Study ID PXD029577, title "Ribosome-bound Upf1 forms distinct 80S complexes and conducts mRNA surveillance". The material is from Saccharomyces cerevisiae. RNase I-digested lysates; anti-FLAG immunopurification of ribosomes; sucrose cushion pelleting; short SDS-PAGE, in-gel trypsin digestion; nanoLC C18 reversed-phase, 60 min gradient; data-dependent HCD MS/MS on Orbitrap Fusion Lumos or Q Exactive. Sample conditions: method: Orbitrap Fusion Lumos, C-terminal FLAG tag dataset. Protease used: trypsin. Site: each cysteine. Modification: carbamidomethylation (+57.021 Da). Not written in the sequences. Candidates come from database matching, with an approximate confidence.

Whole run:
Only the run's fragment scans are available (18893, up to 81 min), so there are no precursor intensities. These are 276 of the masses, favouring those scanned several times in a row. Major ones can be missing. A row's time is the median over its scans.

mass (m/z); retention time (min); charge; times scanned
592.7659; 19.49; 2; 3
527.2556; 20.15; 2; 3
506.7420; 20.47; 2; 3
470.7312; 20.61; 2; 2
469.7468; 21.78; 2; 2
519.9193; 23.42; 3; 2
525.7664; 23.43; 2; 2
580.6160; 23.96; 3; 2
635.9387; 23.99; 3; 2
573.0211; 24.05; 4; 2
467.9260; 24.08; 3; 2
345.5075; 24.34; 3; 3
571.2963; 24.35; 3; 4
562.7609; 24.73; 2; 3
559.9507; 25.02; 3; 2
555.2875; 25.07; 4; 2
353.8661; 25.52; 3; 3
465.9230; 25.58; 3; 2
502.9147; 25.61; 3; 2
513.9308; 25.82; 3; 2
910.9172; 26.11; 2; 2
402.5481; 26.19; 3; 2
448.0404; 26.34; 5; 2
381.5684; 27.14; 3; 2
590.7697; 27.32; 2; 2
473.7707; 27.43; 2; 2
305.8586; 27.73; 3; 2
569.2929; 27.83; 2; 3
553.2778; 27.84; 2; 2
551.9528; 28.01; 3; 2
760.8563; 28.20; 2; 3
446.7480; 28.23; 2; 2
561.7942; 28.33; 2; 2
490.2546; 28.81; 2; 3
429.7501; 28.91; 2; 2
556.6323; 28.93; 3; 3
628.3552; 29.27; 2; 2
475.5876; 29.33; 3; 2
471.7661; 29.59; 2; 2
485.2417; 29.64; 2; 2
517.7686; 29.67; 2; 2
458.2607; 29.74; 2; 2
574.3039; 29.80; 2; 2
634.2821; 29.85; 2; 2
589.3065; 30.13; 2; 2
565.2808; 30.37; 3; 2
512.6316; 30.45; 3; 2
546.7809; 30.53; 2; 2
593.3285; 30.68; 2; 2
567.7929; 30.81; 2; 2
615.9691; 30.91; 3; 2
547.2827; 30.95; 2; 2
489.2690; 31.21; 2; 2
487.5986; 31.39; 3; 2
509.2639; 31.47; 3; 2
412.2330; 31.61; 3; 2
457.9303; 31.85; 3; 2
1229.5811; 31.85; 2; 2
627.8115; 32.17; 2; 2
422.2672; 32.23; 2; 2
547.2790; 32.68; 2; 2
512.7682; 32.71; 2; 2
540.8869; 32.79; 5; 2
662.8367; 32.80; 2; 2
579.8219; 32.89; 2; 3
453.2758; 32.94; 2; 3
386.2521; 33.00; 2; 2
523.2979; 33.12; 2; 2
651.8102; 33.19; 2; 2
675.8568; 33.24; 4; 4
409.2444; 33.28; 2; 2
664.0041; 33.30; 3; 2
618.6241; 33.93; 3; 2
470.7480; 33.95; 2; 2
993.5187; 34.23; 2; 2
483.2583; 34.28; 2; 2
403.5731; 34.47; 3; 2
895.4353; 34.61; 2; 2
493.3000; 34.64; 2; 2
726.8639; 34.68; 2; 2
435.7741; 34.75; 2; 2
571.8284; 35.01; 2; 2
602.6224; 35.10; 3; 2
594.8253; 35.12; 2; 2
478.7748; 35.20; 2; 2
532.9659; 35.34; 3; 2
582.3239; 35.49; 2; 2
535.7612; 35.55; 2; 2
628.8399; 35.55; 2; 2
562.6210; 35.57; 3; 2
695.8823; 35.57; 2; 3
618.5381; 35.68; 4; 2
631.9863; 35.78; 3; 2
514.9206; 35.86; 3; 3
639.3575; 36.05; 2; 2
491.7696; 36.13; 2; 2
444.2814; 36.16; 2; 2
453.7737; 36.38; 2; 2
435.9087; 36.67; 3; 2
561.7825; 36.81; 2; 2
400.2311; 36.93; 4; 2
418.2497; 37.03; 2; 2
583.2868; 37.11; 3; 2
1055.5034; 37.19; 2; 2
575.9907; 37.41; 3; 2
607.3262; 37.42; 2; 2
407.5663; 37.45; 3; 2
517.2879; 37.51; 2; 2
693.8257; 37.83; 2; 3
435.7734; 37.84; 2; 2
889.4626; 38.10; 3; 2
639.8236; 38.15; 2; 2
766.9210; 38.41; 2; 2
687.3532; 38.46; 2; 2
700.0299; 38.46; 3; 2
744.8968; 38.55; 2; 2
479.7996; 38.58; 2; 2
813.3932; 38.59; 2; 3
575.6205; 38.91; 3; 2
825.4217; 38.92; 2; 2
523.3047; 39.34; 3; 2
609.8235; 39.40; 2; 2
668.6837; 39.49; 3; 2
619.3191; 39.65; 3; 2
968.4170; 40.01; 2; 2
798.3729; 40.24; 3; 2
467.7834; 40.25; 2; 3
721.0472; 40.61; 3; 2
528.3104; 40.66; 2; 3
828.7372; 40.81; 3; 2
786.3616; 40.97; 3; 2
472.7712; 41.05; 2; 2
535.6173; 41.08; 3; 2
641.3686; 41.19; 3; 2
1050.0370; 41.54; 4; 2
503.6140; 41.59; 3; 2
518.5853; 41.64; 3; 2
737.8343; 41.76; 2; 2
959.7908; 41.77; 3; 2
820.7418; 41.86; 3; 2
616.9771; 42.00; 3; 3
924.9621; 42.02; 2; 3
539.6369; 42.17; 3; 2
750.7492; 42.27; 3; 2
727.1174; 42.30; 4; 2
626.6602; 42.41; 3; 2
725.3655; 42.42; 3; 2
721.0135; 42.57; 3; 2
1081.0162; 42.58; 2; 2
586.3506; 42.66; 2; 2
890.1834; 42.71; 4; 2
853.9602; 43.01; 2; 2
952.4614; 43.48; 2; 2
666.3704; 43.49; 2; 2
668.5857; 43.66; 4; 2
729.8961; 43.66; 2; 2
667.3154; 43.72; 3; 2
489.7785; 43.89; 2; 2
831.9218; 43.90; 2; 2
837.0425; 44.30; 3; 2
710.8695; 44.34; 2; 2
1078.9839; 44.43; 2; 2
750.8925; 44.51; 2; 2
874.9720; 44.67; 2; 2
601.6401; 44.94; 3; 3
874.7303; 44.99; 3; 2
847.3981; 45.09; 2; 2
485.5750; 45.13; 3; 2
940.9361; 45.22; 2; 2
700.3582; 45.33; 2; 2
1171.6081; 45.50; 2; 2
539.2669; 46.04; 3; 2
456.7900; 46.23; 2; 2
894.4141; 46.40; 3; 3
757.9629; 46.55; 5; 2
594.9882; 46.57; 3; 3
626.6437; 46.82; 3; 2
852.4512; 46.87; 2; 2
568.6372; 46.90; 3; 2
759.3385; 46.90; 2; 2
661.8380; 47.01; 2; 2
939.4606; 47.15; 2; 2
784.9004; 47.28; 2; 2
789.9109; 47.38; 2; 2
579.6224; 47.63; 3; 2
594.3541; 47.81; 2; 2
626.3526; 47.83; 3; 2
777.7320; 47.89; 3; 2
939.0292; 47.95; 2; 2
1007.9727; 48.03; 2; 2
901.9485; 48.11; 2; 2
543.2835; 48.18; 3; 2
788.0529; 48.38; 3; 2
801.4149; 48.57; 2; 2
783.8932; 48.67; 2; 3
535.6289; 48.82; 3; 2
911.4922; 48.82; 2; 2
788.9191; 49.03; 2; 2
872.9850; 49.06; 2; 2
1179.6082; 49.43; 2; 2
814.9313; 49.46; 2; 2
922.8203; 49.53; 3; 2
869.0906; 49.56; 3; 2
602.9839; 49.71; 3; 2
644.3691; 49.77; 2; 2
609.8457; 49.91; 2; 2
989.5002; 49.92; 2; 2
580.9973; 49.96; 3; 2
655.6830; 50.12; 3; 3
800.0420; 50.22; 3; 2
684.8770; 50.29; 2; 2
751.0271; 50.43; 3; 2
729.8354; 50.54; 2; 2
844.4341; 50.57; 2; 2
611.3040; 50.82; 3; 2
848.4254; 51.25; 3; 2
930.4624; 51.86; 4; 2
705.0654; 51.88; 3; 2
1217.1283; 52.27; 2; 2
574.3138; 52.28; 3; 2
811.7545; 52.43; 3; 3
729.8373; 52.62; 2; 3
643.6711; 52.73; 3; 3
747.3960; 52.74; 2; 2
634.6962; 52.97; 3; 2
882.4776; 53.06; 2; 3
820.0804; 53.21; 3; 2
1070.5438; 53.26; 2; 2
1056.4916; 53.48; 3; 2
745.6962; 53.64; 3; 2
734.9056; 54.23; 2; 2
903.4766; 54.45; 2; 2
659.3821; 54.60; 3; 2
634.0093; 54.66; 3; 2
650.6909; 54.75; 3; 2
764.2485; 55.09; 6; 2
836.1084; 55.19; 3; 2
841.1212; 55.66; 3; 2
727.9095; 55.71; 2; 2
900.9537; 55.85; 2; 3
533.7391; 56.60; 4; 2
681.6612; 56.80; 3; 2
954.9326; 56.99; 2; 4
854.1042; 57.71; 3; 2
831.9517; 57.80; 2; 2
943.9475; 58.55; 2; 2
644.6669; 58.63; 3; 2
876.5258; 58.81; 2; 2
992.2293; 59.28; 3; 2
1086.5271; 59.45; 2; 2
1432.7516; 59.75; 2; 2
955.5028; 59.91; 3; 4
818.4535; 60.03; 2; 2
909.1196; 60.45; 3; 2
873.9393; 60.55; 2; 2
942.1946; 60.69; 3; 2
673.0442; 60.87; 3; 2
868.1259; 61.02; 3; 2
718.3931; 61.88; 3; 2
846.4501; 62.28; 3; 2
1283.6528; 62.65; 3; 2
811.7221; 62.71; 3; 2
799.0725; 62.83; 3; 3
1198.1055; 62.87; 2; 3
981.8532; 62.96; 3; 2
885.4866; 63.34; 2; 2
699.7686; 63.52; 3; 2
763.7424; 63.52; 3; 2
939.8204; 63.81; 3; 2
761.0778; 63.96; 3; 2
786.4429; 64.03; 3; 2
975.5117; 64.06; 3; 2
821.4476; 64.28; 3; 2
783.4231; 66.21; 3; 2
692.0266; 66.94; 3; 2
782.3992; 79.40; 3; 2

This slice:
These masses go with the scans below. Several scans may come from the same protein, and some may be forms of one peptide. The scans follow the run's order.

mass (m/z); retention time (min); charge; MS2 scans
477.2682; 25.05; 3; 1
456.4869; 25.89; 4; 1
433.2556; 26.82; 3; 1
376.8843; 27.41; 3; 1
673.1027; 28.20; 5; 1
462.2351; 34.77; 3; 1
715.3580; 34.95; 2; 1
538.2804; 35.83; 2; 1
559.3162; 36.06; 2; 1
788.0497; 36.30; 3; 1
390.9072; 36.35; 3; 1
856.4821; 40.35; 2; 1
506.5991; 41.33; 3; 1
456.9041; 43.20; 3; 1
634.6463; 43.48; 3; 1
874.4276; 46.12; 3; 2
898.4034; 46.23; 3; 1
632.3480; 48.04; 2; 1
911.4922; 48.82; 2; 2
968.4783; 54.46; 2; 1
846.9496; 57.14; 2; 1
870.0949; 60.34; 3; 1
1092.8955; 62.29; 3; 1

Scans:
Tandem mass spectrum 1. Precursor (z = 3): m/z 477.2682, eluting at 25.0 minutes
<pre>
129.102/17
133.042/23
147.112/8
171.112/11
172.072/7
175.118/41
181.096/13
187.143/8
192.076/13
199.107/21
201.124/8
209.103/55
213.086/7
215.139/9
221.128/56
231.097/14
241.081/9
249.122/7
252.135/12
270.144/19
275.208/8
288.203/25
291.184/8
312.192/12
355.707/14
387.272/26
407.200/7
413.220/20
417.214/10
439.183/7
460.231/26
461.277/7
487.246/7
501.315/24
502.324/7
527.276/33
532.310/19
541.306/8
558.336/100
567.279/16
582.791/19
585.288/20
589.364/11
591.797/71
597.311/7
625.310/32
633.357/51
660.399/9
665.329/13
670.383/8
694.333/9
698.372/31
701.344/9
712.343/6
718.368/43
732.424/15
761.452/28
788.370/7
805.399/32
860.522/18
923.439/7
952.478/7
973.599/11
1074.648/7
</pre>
First choice: EEPTIVTASNLKK (90%)
Fragment assignments:
- 761.452: y7
- 860.522: y8
- 129.102: y1-H2O
- 231.097: a2
- 589.364: y5
- 973.599: y9
- 660.399: y6
- 241.081: b2-H2O
- 147.112: y1
- 275.208: y2
- 439.183: b4-H2O
- 1074.648: y10

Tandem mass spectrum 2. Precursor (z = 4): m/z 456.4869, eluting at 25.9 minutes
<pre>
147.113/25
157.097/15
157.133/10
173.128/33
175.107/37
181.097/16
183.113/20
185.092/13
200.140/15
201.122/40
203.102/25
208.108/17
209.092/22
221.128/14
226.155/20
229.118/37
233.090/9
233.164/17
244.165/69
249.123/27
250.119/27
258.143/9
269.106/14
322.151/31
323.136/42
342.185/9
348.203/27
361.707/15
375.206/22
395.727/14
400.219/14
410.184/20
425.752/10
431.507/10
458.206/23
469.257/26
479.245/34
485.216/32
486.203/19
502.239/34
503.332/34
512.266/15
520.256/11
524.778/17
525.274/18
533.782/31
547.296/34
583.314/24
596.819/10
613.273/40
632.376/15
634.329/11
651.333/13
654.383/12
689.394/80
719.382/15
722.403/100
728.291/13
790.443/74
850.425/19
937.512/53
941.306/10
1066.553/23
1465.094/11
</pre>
First choice: QPNYQVGDAKPLHMPK (99%)
Fragment assignments:
- 722.403: y6
- 244.165: y2
- 323.136: b3-NH3
- 613.273: b5-H2O
- 479.245: int PLHM
- 547.296: y10²⁺
- 485.216: b4-H2O
- 322.151: b3-H2O
- 348.203: int PLH
- 147.113: y1
- 209.092: b2-NH3
- 375.206: y3
- 226.155: y2-H2O
- 486.203: b4-NH3
- 208.108: b2-H2O
- 361.707: y6²⁺
- 512.266: y4
- 425.752: y7²⁺

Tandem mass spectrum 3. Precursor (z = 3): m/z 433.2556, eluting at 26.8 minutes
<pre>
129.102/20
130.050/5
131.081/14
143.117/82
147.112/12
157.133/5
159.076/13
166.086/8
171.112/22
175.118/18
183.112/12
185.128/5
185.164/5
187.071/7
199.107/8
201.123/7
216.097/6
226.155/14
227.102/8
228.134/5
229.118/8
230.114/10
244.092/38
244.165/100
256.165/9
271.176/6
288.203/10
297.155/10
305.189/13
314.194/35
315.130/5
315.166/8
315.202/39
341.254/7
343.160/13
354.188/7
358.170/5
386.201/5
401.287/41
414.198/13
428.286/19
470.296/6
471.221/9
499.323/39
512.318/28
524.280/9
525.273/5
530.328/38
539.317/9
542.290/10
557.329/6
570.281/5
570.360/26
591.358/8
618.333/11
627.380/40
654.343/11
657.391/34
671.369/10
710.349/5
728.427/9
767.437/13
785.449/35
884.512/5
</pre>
First choice: KLVESNPELLR (99%)
Fragment assignments:
- 401.287: y3
- 627.380: y5
- 530.328: y4
- 314.194: y5²⁺
- 512.318: y4-H2O
- 175.118: y1
- 305.189: y5-H2O²⁺
- 654.343: b6-NH3
- 288.203: y2
- 671.369: b6
- 539.317: b5-H2O
- 341.254: b3
- 470.296: b4
- 271.176: y2-NH3
- 557.329: b5

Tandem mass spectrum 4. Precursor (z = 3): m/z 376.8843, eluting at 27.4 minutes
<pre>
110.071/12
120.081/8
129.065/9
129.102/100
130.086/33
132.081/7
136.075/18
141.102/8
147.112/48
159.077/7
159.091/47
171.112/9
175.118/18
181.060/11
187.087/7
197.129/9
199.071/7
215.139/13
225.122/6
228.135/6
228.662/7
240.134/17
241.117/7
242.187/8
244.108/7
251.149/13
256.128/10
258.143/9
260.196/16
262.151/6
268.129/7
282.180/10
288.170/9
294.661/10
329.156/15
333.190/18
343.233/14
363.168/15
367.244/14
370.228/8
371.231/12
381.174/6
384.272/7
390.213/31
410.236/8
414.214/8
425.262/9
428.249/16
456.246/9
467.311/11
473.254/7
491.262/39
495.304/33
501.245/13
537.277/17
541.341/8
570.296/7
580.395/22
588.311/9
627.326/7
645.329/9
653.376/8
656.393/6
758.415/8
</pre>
First choice: IKELGPTGWK (99%)
Fragment assignments:
- 129.102: y1-H2O
- 147.112: y1
- 159.091: imm W
- 491.262: y4
- 130.086: y1-NH3
- 390.213: y3
- 333.190: y2
- 428.249: int KELG
- 343.233: a3
- 371.231: b3
- 294.661: y5²⁺
- 256.128: int GPT
- 645.329: y6
- 588.311: y5
- 370.228: b7²⁺
- 541.341: b5
- 758.415: y7
- 242.187: b2
- 627.326: y6-H2O
- 473.254: y4-H2O
- 570.296: y5-H2O

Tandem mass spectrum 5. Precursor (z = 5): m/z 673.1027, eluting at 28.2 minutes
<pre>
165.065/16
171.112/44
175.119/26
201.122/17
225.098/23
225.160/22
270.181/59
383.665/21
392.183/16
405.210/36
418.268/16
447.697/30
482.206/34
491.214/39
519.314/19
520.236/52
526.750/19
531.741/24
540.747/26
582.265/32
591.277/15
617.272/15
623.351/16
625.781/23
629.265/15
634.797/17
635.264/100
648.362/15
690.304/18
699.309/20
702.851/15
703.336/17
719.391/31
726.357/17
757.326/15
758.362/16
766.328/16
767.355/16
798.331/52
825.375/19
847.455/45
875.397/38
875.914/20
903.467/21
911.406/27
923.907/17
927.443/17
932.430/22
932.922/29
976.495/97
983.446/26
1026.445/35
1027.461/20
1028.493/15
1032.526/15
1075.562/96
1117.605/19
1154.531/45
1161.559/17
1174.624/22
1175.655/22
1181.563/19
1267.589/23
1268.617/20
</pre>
First choice: HSFQEHQSVTSETNTDEHIKDIYDDTER (99%)
Fragment assignments:
- 635.264: y5
- 520.236: y4
- 798.331: y6
- 1154.531: y9
- 491.214: b8²⁺
- 875.397: y14²⁺
- 405.210: y3
- 1026.445: y8
- 482.206: b4-H2O
- 582.265: b10-H2O²⁺
- 447.697: b7²⁺
- 911.406: y7
- 175.119: y1
- 540.747: b9²⁺
- 531.741: b9-H2O²⁺
- 225.098: b2
- 625.781: b11-H2O²⁺
- 932.430: y15²⁺
- 383.665: b6²⁺
- 699.309: b12²⁺
- 690.304: b12-H2O²⁺
- 923.907: y15-NH3²⁺
- 634.797: b11²⁺
- 201.122: int VT
- 758.362: y12-H2O²⁺
- 766.328: b6
- 767.355: y12²⁺
- 392.183: int DIY
- 702.851: y11²⁺
- 591.277: b10²⁺
- 629.265: b5

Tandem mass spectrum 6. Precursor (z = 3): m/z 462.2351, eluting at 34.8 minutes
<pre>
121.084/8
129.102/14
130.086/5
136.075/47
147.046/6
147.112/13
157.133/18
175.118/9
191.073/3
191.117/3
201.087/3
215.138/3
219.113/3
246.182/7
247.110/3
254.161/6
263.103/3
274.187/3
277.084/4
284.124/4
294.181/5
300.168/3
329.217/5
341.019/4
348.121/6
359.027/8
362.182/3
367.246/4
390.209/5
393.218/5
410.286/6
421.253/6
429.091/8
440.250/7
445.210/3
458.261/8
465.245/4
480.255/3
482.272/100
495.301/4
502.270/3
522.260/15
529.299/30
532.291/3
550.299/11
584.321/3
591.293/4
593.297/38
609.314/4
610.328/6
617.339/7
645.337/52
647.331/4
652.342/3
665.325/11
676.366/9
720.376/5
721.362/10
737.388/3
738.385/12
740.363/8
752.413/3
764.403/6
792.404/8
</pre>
First choice: RPLDYFAEM(ox)VK (99%)
Fragment assignments:
- 482.272: b4
- 645.337: b5
- 136.075: imm Y
- 593.297: y5
- 529.299: y5-CH4SO
- 522.260: y4
- 129.102: y1-H2O
- 147.112: y1
- 676.366: y6-CH4SO
- 458.261: y4-CH4SO
- 740.363: y6
- 792.404: b6
- 617.339: a5
- 246.182: y2
- 348.121: int AEM(ox)
- 254.161: b2
- 393.218: y3
- 130.086: y1-NH3
- 329.217: y3-CH4SO
- 367.246: b3
- 465.245: b4-NH3
- 277.084: int EM(ox)
- 191.117: int FA-CO
- 247.110: int M(ox)V
- 219.113: int FA
- 201.087: int AE

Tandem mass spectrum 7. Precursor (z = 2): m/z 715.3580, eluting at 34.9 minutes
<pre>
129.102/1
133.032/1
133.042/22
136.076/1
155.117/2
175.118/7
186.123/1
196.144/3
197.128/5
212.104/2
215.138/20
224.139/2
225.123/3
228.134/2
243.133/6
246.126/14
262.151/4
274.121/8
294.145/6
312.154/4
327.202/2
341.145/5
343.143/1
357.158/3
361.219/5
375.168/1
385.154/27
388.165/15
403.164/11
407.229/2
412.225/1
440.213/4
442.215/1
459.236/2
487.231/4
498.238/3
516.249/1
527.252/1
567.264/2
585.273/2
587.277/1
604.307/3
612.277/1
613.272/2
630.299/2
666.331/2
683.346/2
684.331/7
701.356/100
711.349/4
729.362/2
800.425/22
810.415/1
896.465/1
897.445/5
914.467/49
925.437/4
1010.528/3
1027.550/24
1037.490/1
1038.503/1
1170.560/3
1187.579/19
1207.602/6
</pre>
First choice: EICLNVPNEVSR (99%)
Fragment assignments:
- 701.356: y6
- 914.467: y8
- 385.154: b3-H2O
- 1027.550: y9
- 800.425: y7
- 133.042: imm C(cam)
- 215.138: a2
- 1187.579: y10
- 388.165: int CLN
- 246.126: int IC-CO
- 403.164: b3
- 274.121: int IC
- 684.331: y6-NH3
- 175.118: y1
- 243.133: b2
- 341.145: int PNE
- 197.128: int VP
- 897.445: y8-NH3
- 361.219: y3
- 262.151: y2
- 711.349: b6-H2O
- 440.213: int VPNE
- 487.231: int CLNV
- 225.123: b2-H2O
- 498.238: b4-H2O
- 1010.528: y9-NH3
- 1170.560: y10-NH3
- 604.307: y5
- 683.346: y6-H2O
- 228.134: int LN
- 212.104: int PN
- 327.202: int LNV
- 729.362: b6
- 896.465: y8-H2O
- 612.277: b5-H2O
- 587.277: y5-NH3
- 375.168: a3
- 516.249: b4

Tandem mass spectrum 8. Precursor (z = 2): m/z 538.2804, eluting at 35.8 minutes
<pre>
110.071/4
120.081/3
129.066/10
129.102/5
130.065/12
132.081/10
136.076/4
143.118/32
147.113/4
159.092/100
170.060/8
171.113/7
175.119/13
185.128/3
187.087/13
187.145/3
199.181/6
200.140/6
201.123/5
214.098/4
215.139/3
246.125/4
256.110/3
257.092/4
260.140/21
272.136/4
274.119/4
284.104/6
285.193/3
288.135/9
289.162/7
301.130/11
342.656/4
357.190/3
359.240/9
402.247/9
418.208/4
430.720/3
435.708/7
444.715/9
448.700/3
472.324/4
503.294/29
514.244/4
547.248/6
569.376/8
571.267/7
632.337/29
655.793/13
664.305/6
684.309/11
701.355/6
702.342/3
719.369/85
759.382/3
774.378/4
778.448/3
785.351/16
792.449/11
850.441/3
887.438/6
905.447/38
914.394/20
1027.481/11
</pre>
First choice: GLWSETLNR (99%)
Fragment assignments:
- 159.092: imm W
- 719.369: y6
- 905.447: y7
- 143.118: a2
- 503.294: y4
- 632.337: y5
- 175.119: y1
- 402.247: y3
- 444.715: y7-NH3²⁺
- 289.162: y2
- 171.113: b2
- 887.438: y7-H2O
- 701.355: y6-H2O
- 274.119: int WS
- 246.125: int WS-CO
- 272.136: y2-NH3
- 187.145: int TL-CO
- 256.110: int WS-H2O
- 215.139: int TL
- 357.190: b3
- 702.342: y6-NH3
Probable second peptide in the scan: TWWNIETHENER (3+), giving b2 288.135, y3 418.208, y4 547.248, y5 684.309, y6 785.351, y7 914.394, y8 1027.481

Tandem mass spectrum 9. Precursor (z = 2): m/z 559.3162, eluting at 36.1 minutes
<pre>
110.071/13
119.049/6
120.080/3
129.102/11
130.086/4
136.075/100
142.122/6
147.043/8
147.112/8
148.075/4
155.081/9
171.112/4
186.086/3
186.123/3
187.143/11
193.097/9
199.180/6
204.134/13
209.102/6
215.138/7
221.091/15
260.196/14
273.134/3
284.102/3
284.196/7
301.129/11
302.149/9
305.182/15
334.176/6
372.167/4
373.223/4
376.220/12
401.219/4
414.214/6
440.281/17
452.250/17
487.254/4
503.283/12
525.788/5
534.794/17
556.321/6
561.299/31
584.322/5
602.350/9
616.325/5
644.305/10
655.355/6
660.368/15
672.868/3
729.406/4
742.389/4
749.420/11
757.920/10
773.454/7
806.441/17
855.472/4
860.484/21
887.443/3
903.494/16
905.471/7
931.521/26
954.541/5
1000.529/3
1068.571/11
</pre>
First choice: LTPGFVGADLK (99%)
Fragment assignments:
- 806.441: y8
- 452.250: y9²⁺
- 903.494: y9
- 260.196: y2
- 503.283: y5
- 129.102: y1-H2O
- 187.143: a2
- 749.420: y7
- 302.149: int PGF
- 602.350: y6
- 147.112: y1
- 284.196: a3
- 215.138: b2
- 130.086: y1-NH3
- 401.219: int PGFV
- 120.080: imm F

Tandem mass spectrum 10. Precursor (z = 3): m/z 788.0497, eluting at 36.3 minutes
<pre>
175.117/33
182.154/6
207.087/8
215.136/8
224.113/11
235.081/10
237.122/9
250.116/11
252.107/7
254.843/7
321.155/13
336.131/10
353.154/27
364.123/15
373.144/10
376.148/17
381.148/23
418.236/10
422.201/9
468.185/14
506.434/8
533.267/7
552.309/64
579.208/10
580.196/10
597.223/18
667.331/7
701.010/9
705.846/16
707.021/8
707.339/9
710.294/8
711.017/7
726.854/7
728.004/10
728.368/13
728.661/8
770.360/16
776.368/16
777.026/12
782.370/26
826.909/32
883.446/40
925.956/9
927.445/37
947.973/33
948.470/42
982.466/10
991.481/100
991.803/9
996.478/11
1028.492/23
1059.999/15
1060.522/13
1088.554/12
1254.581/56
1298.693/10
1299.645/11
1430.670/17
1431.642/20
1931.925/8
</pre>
First choice: (ac)-SNHSEILERPETPYDITYR (99%)
Fragment assignments:
- 991.481: y16²⁺
- 552.309: y4
- 1254.581: y10
- 948.470: y15²⁺ M+1
- 883.446: y14²⁺
- 927.445: y7
- 175.117: y1
- 947.973: y15²⁺
- 826.909: y13²⁺
- 353.154: a3
- 782.370: precursor-NH3³⁺
- 381.148: b3
- 1028.492: y8
- 597.223: b5
- 376.148: int PYD
- 705.846: y11²⁺
- 770.360: y12²⁺
- 1059.999: y17²⁺
- 364.123: b3-NH3
- 468.185: b4
- 321.155: y2-NH3
- 224.113: int NH-CO
- 579.208: b5-H2O
- 982.466: y16-H2O²⁺
- 580.196: b5-NH3
- 422.201: y3-NH3
- 710.294: b6
- 215.136: int IT
- 667.331: y5
- 252.107: int NH

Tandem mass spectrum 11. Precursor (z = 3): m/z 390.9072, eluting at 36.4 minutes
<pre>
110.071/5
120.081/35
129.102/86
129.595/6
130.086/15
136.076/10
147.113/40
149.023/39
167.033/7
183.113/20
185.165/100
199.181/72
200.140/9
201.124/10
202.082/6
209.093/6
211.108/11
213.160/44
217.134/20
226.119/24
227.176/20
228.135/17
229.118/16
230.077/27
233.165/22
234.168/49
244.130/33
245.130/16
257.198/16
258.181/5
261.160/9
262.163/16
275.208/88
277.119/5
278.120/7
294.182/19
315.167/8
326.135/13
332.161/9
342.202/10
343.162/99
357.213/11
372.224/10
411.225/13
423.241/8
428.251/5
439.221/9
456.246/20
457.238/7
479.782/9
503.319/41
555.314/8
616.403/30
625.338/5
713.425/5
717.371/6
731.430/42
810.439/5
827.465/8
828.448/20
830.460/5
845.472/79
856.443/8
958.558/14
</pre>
First choice: VLLNDLIDKK (99%)
Fragment assignments:
- 185.165: a2
- 343.162: int LND
- 275.208: y2
- 129.102: y1-H2O
- 845.472: y7
- 199.181: int LL-CO
- 213.160: b2
- 731.430: y6
- 503.319: y4
- 147.113: y1
- 244.130: int DK
- 616.403: y5
- 230.077: int ND
- 227.176: int LL
- 828.448: y7-NH3
- 456.246: int LLND
- 228.135: int LN
- 229.118: int DL
- 257.198: y2-H2O
- 130.086: y1-NH3
- 958.558: y8
- 357.213: y6-H2O²⁺
- 342.202: int DLI
- 372.224: y3-H2O
- 201.124: int DL-CO
- 200.140: int LN-CO
- 479.782: y8²⁺
- 555.314: b5
- 827.465: y7-H2O
- 423.241: y7²⁺
- 202.082: int ND-CO
- 129.595: y2-NH3²⁺
- 713.425: y6-H2O
- 258.181: y2-NH3

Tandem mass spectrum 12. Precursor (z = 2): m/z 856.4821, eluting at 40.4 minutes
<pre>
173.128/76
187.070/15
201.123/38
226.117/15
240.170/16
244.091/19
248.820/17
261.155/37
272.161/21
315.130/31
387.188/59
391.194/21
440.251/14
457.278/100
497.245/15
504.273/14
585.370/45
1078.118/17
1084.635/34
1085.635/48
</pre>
First choice: SLADQISDIAIKPVNK (90%)
Fragment assignments:
- 457.278: y4
- 173.128: a2
- 387.188: b4
- 585.370: y5
- 201.123: b2
- 261.155: y2
- 1084.635: y10
- 315.130: int ADQ
- 272.161: b3
- 244.091: int DQ
- 187.070: int AD
- 440.251: y4-NH3

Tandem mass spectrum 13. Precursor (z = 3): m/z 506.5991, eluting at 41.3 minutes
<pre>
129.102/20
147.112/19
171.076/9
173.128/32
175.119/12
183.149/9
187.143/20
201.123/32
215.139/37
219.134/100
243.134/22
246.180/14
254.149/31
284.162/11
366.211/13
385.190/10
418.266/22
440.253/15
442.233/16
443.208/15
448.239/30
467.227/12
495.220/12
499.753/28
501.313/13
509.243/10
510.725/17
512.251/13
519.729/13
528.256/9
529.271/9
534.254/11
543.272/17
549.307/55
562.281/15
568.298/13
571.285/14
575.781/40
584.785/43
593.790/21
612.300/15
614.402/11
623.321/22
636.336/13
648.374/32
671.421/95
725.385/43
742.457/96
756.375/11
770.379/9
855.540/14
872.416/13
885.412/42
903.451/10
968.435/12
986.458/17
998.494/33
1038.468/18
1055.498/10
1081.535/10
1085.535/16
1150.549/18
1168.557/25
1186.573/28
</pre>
First choice: LEDHKFDLSTITV (99%)
Fragment assignments:
- 219.134: y2
- 584.785: b10-H2O²⁺
- 885.412: b7
- 215.139: a2
- 998.494: b8
- 201.123: y2-H2O
- 499.753: b8²⁺
- 1186.573: b10
- 1168.557: b10-H2O
- 243.134: b2
- 623.321: b5
- 593.790: b10²⁺
- 543.272: b9²⁺
- 1085.535: b9
- 443.208: b7²⁺
- 467.227: a4
- 495.220: b4
- 770.379: b6
- 528.256: int DHKF

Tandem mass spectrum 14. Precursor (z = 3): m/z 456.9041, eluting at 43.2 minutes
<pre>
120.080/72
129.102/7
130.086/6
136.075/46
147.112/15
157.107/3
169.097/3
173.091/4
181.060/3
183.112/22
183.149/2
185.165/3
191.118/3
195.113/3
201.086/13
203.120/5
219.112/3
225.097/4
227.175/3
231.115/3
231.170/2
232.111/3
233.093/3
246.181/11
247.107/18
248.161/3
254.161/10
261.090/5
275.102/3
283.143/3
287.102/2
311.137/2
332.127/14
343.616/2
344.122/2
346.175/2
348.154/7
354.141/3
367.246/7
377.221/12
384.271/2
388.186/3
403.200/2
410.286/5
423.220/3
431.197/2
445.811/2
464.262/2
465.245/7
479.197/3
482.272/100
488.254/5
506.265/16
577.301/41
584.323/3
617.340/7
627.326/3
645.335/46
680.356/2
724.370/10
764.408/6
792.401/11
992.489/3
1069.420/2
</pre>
Relative to scan 6, this peptide measures about 15.99 Da lighter. Shared peaks include that scan's b2, b3, b4, b5, b6, y1 and y2. Moved by the same mass: scan 6's y3 to 377.221, y4 to 506.265, y5 to 577.301, y6 to 724.370.
First choice: RPLDYFAEMVK (99%)
Fragment assignments:
- 482.272: b4
- 120.080: imm F
- 136.075: imm Y
- 645.335: b5
- 577.301: y5
- 506.265: y4
- 147.112: y1
- 332.127: int AEM
- 201.086: int AE
- 377.221: y3
- 246.181: y2
- 792.401: b6
- 724.370: y6
- 254.161: b2
- 617.340: a5
- 367.246: b3
- 348.154: int FAE
- 465.245: b4-NH3
- 129.102: y1-H2O
- 764.408: a6
- 130.086: y1-NH3
- 261.090: int EM
- 488.254: y4-H2O
- 203.120: int MV-CO
- 173.091: int AE-CO
- 191.118: int FA-CO
- 219.112: int FA
- 992.489: b8
- 627.326: b5-H2O
- 423.220: b7-H2O²⁺
- 283.143: int YF-CO
- 479.197: int FAEM
- 231.115: int MV
- 431.197: int AEMV
- 464.262: b4-H2O
- 311.137: int YF

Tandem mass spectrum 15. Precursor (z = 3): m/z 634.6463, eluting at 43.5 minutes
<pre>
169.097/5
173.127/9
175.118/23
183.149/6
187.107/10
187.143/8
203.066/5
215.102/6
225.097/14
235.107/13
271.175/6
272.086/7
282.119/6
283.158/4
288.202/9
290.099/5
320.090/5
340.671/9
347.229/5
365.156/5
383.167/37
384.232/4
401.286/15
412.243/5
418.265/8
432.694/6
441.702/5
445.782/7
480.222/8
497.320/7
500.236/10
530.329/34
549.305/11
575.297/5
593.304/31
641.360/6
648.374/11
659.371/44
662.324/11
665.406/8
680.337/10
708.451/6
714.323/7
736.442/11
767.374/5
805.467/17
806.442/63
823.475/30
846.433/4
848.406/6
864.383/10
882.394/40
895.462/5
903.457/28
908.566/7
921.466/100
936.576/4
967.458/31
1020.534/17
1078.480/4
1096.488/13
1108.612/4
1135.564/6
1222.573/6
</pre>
First choice: SHGTPLSSDVDFEEIIR (99%)
Fragment assignments:
- 921.466: y7
- 806.442: y6
- 659.371: y5
- 882.394: b9
- 383.167: b4
- 530.329: y4
- 593.304: b6
- 903.457: y7-H2O
- 175.118: y1
- 1020.534: y8
- 401.286: y3
- 225.097: b2
- 1096.488: b11
- 662.324: b7-H2O
- 187.107: int DV-CO
- 500.236: int PLSSD
- 864.383: b9-H2O
- 680.337: b7
- 340.671: b7²⁺
- 288.202: y2
- 480.222: b5
- 272.086: int SSD-H2O
- 1135.564: y9
- 641.360: y5-H2O
- 271.175: y2-NH3
- 282.119: b3
- 432.694: b9-H2O²⁺
- 215.102: int DV
- 365.156: b4-H2O
- 203.066: int SD
- 575.297: b6-H2O
- 290.099: int SSD
- 441.702: b9²⁺
- 767.374: b8
- 1078.480: b11-H2O

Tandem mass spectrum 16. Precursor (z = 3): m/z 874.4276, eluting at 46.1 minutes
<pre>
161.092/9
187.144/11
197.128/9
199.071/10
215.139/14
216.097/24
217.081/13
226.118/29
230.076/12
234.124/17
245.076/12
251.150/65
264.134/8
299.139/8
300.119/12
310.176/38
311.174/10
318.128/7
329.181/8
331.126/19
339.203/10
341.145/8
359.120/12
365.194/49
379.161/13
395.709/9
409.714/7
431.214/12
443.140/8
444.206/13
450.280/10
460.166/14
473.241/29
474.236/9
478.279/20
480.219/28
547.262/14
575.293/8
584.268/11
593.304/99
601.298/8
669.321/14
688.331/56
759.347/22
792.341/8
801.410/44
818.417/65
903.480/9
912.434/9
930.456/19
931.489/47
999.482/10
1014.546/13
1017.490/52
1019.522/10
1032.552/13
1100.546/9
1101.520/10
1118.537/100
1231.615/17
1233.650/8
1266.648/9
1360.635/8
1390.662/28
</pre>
First choice: LHNIDPQLTNDEITSELSQYYK (99%)
Fragment assignments:
- 1118.537: y9
- 593.304: b5
- 251.150: b2
- 818.417: b7
- 688.331: y5
- 1017.490: y8
- 365.194: b3
- 801.410: y6
- 310.176: y2
- 473.241: y3
- 226.118: int PQ
- 480.219: int HNID
- 1390.662: b12
- 216.097: int TN
- 478.279: b4
- 331.126: int TND
- 930.456: y7
- 1231.615: y10
- 460.166: int TNDE
- 669.321: int PQLTND
- 215.139: int LT
- 379.161: int SQY
- 1032.552: b9
- 1014.546: b9-H2O
- 217.081: int SE
- 444.206: int LTND
- 230.076: int ND
- 359.120: int NDE
- 245.076: int DE
- 431.214: int EITS
- 300.119: int TSE-H2O
- 584.268: y4-NH3
- 187.144: int LT-CO
- 339.203: int PQL
- 311.174: int LTN-H2O
- 1101.520: y9-NH3
- 450.280: a4
- 199.071: int SE-H2O
- 999.482: y8-H2O
- 197.128: int LT-H2O
- 601.298: y4
- 329.181: int LTN
- 575.293: b5-H2O
- 341.145: int DPQ
- 318.128: int TSE
- 409.714: b7²⁺

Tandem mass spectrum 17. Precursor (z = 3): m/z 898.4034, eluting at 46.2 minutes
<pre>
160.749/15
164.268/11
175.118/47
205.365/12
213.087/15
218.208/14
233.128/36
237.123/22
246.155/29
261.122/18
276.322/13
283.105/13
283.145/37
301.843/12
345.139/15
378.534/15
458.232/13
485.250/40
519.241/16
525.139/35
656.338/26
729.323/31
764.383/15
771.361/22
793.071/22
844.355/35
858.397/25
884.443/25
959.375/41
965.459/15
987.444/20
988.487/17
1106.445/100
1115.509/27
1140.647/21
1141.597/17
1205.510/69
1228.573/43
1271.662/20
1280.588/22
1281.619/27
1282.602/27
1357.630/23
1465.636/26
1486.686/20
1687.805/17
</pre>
First choice: KDNNAIDITENPYVFDDEDFYR (99%)
Fragment assignments:
- 1106.445: y8
- 1205.510: y9
- 175.118: y1
- 1228.573: b11
- 959.375: y7
- 485.250: y3
- 233.128: int PY-CO
- 844.355: y6
- 729.323: y5
- 656.338: b6
- 1465.636: y11
- 884.443: b8
- 771.361: b7
- 261.122: int PY
- 345.139: int TEN

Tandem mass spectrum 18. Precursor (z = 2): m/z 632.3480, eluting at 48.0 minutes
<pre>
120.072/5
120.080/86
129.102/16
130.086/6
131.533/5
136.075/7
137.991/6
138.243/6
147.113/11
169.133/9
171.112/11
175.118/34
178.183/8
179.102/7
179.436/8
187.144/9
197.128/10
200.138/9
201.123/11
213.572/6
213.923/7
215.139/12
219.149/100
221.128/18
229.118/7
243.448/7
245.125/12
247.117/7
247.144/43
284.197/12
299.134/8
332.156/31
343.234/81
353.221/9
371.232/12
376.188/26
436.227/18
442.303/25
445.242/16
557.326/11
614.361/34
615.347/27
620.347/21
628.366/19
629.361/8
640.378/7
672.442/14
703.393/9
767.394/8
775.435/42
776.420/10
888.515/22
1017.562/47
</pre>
First choice: FVELFADVPVK (90%)
Fragment assignments:
- 219.149: a2
- 120.080: imm F
- 343.234: y3
- 1017.562: y9
- 247.144: b2
- 775.435: y7
- 376.188: b3
- 442.303: y4
- 888.515: y8
- 628.366: y6
- 129.102: y1-H2O
- 147.113: y1
- 201.123: int VE-CO
- 557.326: y5
- 197.128: int VP
- 169.133: int VP-CO
- 229.118: int VE
- 130.086: y1-NH3

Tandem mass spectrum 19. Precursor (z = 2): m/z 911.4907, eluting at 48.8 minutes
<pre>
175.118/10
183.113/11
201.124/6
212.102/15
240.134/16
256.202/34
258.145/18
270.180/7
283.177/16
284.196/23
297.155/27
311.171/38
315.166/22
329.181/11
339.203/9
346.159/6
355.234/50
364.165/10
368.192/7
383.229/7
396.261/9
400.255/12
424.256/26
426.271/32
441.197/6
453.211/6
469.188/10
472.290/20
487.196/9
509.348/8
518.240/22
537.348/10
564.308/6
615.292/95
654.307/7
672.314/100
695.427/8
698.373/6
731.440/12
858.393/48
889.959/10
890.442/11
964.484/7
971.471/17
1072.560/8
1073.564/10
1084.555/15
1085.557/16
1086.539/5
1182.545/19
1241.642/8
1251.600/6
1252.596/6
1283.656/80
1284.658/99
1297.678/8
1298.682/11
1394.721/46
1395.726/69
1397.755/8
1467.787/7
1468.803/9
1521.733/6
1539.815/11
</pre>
First choice: VGISAPGGVLLWGPPGCGK (99%)
Fragment assignments:
- 672.314: y7
- 615.292: y6
- 1395.726: y14 M+1
- 858.393: y8
- 1394.721: y14
- 311.171: int PGGV
- 424.256: int PGGVL
- 518.240: y5
- 258.145: int GIS
- 971.471: y9
- 1085.557: y10 M+1
- 240.134: int GIS-H2O
- 212.102: int PGG
- 1084.555: y10
- 329.181: int GISA
- 1298.682: y13 M+1
- 469.188: int PPGCG
- 364.165: y3
- 339.203: b4-H2O
- 1297.678: y13
- 270.180: b3
- 564.308: b7-H2O

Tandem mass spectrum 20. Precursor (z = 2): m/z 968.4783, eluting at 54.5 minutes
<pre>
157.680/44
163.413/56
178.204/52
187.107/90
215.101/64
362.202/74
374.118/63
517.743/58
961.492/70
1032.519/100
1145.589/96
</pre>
First choice: DVLNDSFLAIDEEINTK (90%)
Fragment assignments:
- 1032.519: y9
- 1145.589: y10
- 187.107: a2
- 362.202: y3
- 961.492: y8
- 215.101: b2
- 374.118: int DEE

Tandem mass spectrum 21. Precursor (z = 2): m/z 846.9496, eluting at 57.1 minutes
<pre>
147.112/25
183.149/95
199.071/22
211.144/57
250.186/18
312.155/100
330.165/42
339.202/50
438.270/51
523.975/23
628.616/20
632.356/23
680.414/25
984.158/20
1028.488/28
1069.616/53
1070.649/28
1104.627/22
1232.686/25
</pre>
First choice: ESIMYPLQVIESVGK (90%)
Fragment assignments:
- 312.155: b3-H2O
- 1069.616: y10
- 438.270: int PLQV
- 339.202: int PLQ
- 330.165: b3
- 1232.686: y11
- 147.112: y1
- 632.356: y6
- 199.071: b2-H2O

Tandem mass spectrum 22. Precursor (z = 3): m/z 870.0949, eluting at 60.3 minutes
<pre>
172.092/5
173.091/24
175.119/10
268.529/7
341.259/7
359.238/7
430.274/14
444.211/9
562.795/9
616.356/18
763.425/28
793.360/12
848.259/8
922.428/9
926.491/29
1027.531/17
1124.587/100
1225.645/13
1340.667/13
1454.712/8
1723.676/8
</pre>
First choice: TAVSGETFFITNDTPTYFWALAR (99%)
Fragment assignments:
- 1124.587: y9
- 926.491: y7
- 763.425: y6
- 173.091: b2
- 616.356: y5
- 1027.531: y8
- 430.274: y4
- 1225.645: y10
- 1340.667: y11
- 793.360: b8
- 175.119: y1
- 922.428: b9-H2O
- 562.795: y9²⁺
- 444.211: int ITND
- 1454.712: y12
- 359.238: y3

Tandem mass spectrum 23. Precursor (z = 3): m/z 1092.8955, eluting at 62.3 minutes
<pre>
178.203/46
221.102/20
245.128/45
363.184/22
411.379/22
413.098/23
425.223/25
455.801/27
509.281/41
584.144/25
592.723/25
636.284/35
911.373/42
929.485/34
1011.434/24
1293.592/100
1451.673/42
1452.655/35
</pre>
First choice: TSIANALAGELQVPFISISAPSVVSGMSGESEK (60%)
Fragment assignments:
- 1293.592: y13
- 911.373: y9
- 1451.673: y15
- 636.284: y6
- 363.184: y3

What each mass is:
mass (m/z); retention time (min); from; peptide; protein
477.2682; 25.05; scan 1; EEPTIVTASNLKK; EBP2
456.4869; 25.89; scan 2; QPNYQVGDAKPLHMPK; MRPL24
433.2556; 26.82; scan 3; KLVESNPELLR; RLP24
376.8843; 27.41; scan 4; IKELGPTGWK; MRPL24
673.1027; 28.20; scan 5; HSFQEHQSVTSETNTDEHIKDIYDDTER; EBP2
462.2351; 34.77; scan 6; RPLDYFAEM(ox)VK; EBP2
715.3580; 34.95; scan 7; EICLNVPNEVSR; RIX7
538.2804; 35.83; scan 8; GLWSETLNR; MRPL24
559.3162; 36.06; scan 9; LTPGFVGADLK; RIX7
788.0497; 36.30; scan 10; (ac)-SNHSEILERPETPYDITYR; PTC1
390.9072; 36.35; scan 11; VLLNDLIDKK; BFR2
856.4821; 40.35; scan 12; SLADQISDIAIKPVNK; BFR2
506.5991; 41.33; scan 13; LEDHKFDLSTITV; MRPL24
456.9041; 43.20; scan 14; RPLDYFAEMVK; EBP2
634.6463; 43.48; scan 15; SHGTPLSSDVDFEEIIR; RIX7
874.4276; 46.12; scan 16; LHNIDPQLTNDEITSELSQYYK; MRPS9
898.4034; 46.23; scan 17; KDNNAIDITENPYVFDDEDFYR; BFR2
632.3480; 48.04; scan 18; FVELFADVPVK; MRPL24
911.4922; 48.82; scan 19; VGISAPGGVLLWGPPGCGK; RIX7
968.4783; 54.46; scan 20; DVLNDSFLAIDEEINTK; PTC1
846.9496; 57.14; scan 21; ESIMYPLQVIESVGK; MRPS9
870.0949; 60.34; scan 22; TAVSGETFFITNDTPTYFWALAR; ERG26
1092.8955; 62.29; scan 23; TSIANALAGELQVPFISISAPSVVSGMSGESEK (uncertain); RIX7, if the peptide is right

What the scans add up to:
- Scans 1, 5, 6 and 14: 3 peptides of rRNA-processing protein EBP2 (EBP2, P36049). These scans cover residues 38-50, 215-242 and 270-280 of its 427 residues.
- Scans 2, 4, 8, 13 and 18: 5 peptides of Large ribosomal subunit protein bL28m (MRPL24, P36525). These scans cover residues 35-50, 104-112, 144-153, 230-240 and 246-258 of its 258 residues.
- Scans 7, 9, 15 and 19: 4 peptides of Ribosome biogenesis ATPase RIX7 (RIX7, Q07844). These scans cover residues 372-383, 408-418, 562-580 and 716-732 of its 837 residues. Scan 23 may belong here too.
- Scans 10 and 20: 2 peptides of Protein phosphatase 2C homolog 1 (PTC1, P35182). These scans cover residues 2-20 and 91-107 of its 281 residues.
- Scans 11, 12 and 17: 3 peptides of Protein BFR2 (BFR2, Q06631). These scans cover residues 4-19 and 394-425 of its 534 residues.
- Scans 16 and 21: 2 peptides of Small ribosomal subunit protein uS9m (MRPS9, P38120). These scans cover residues 113-134 and 194-208 of its 278 residues.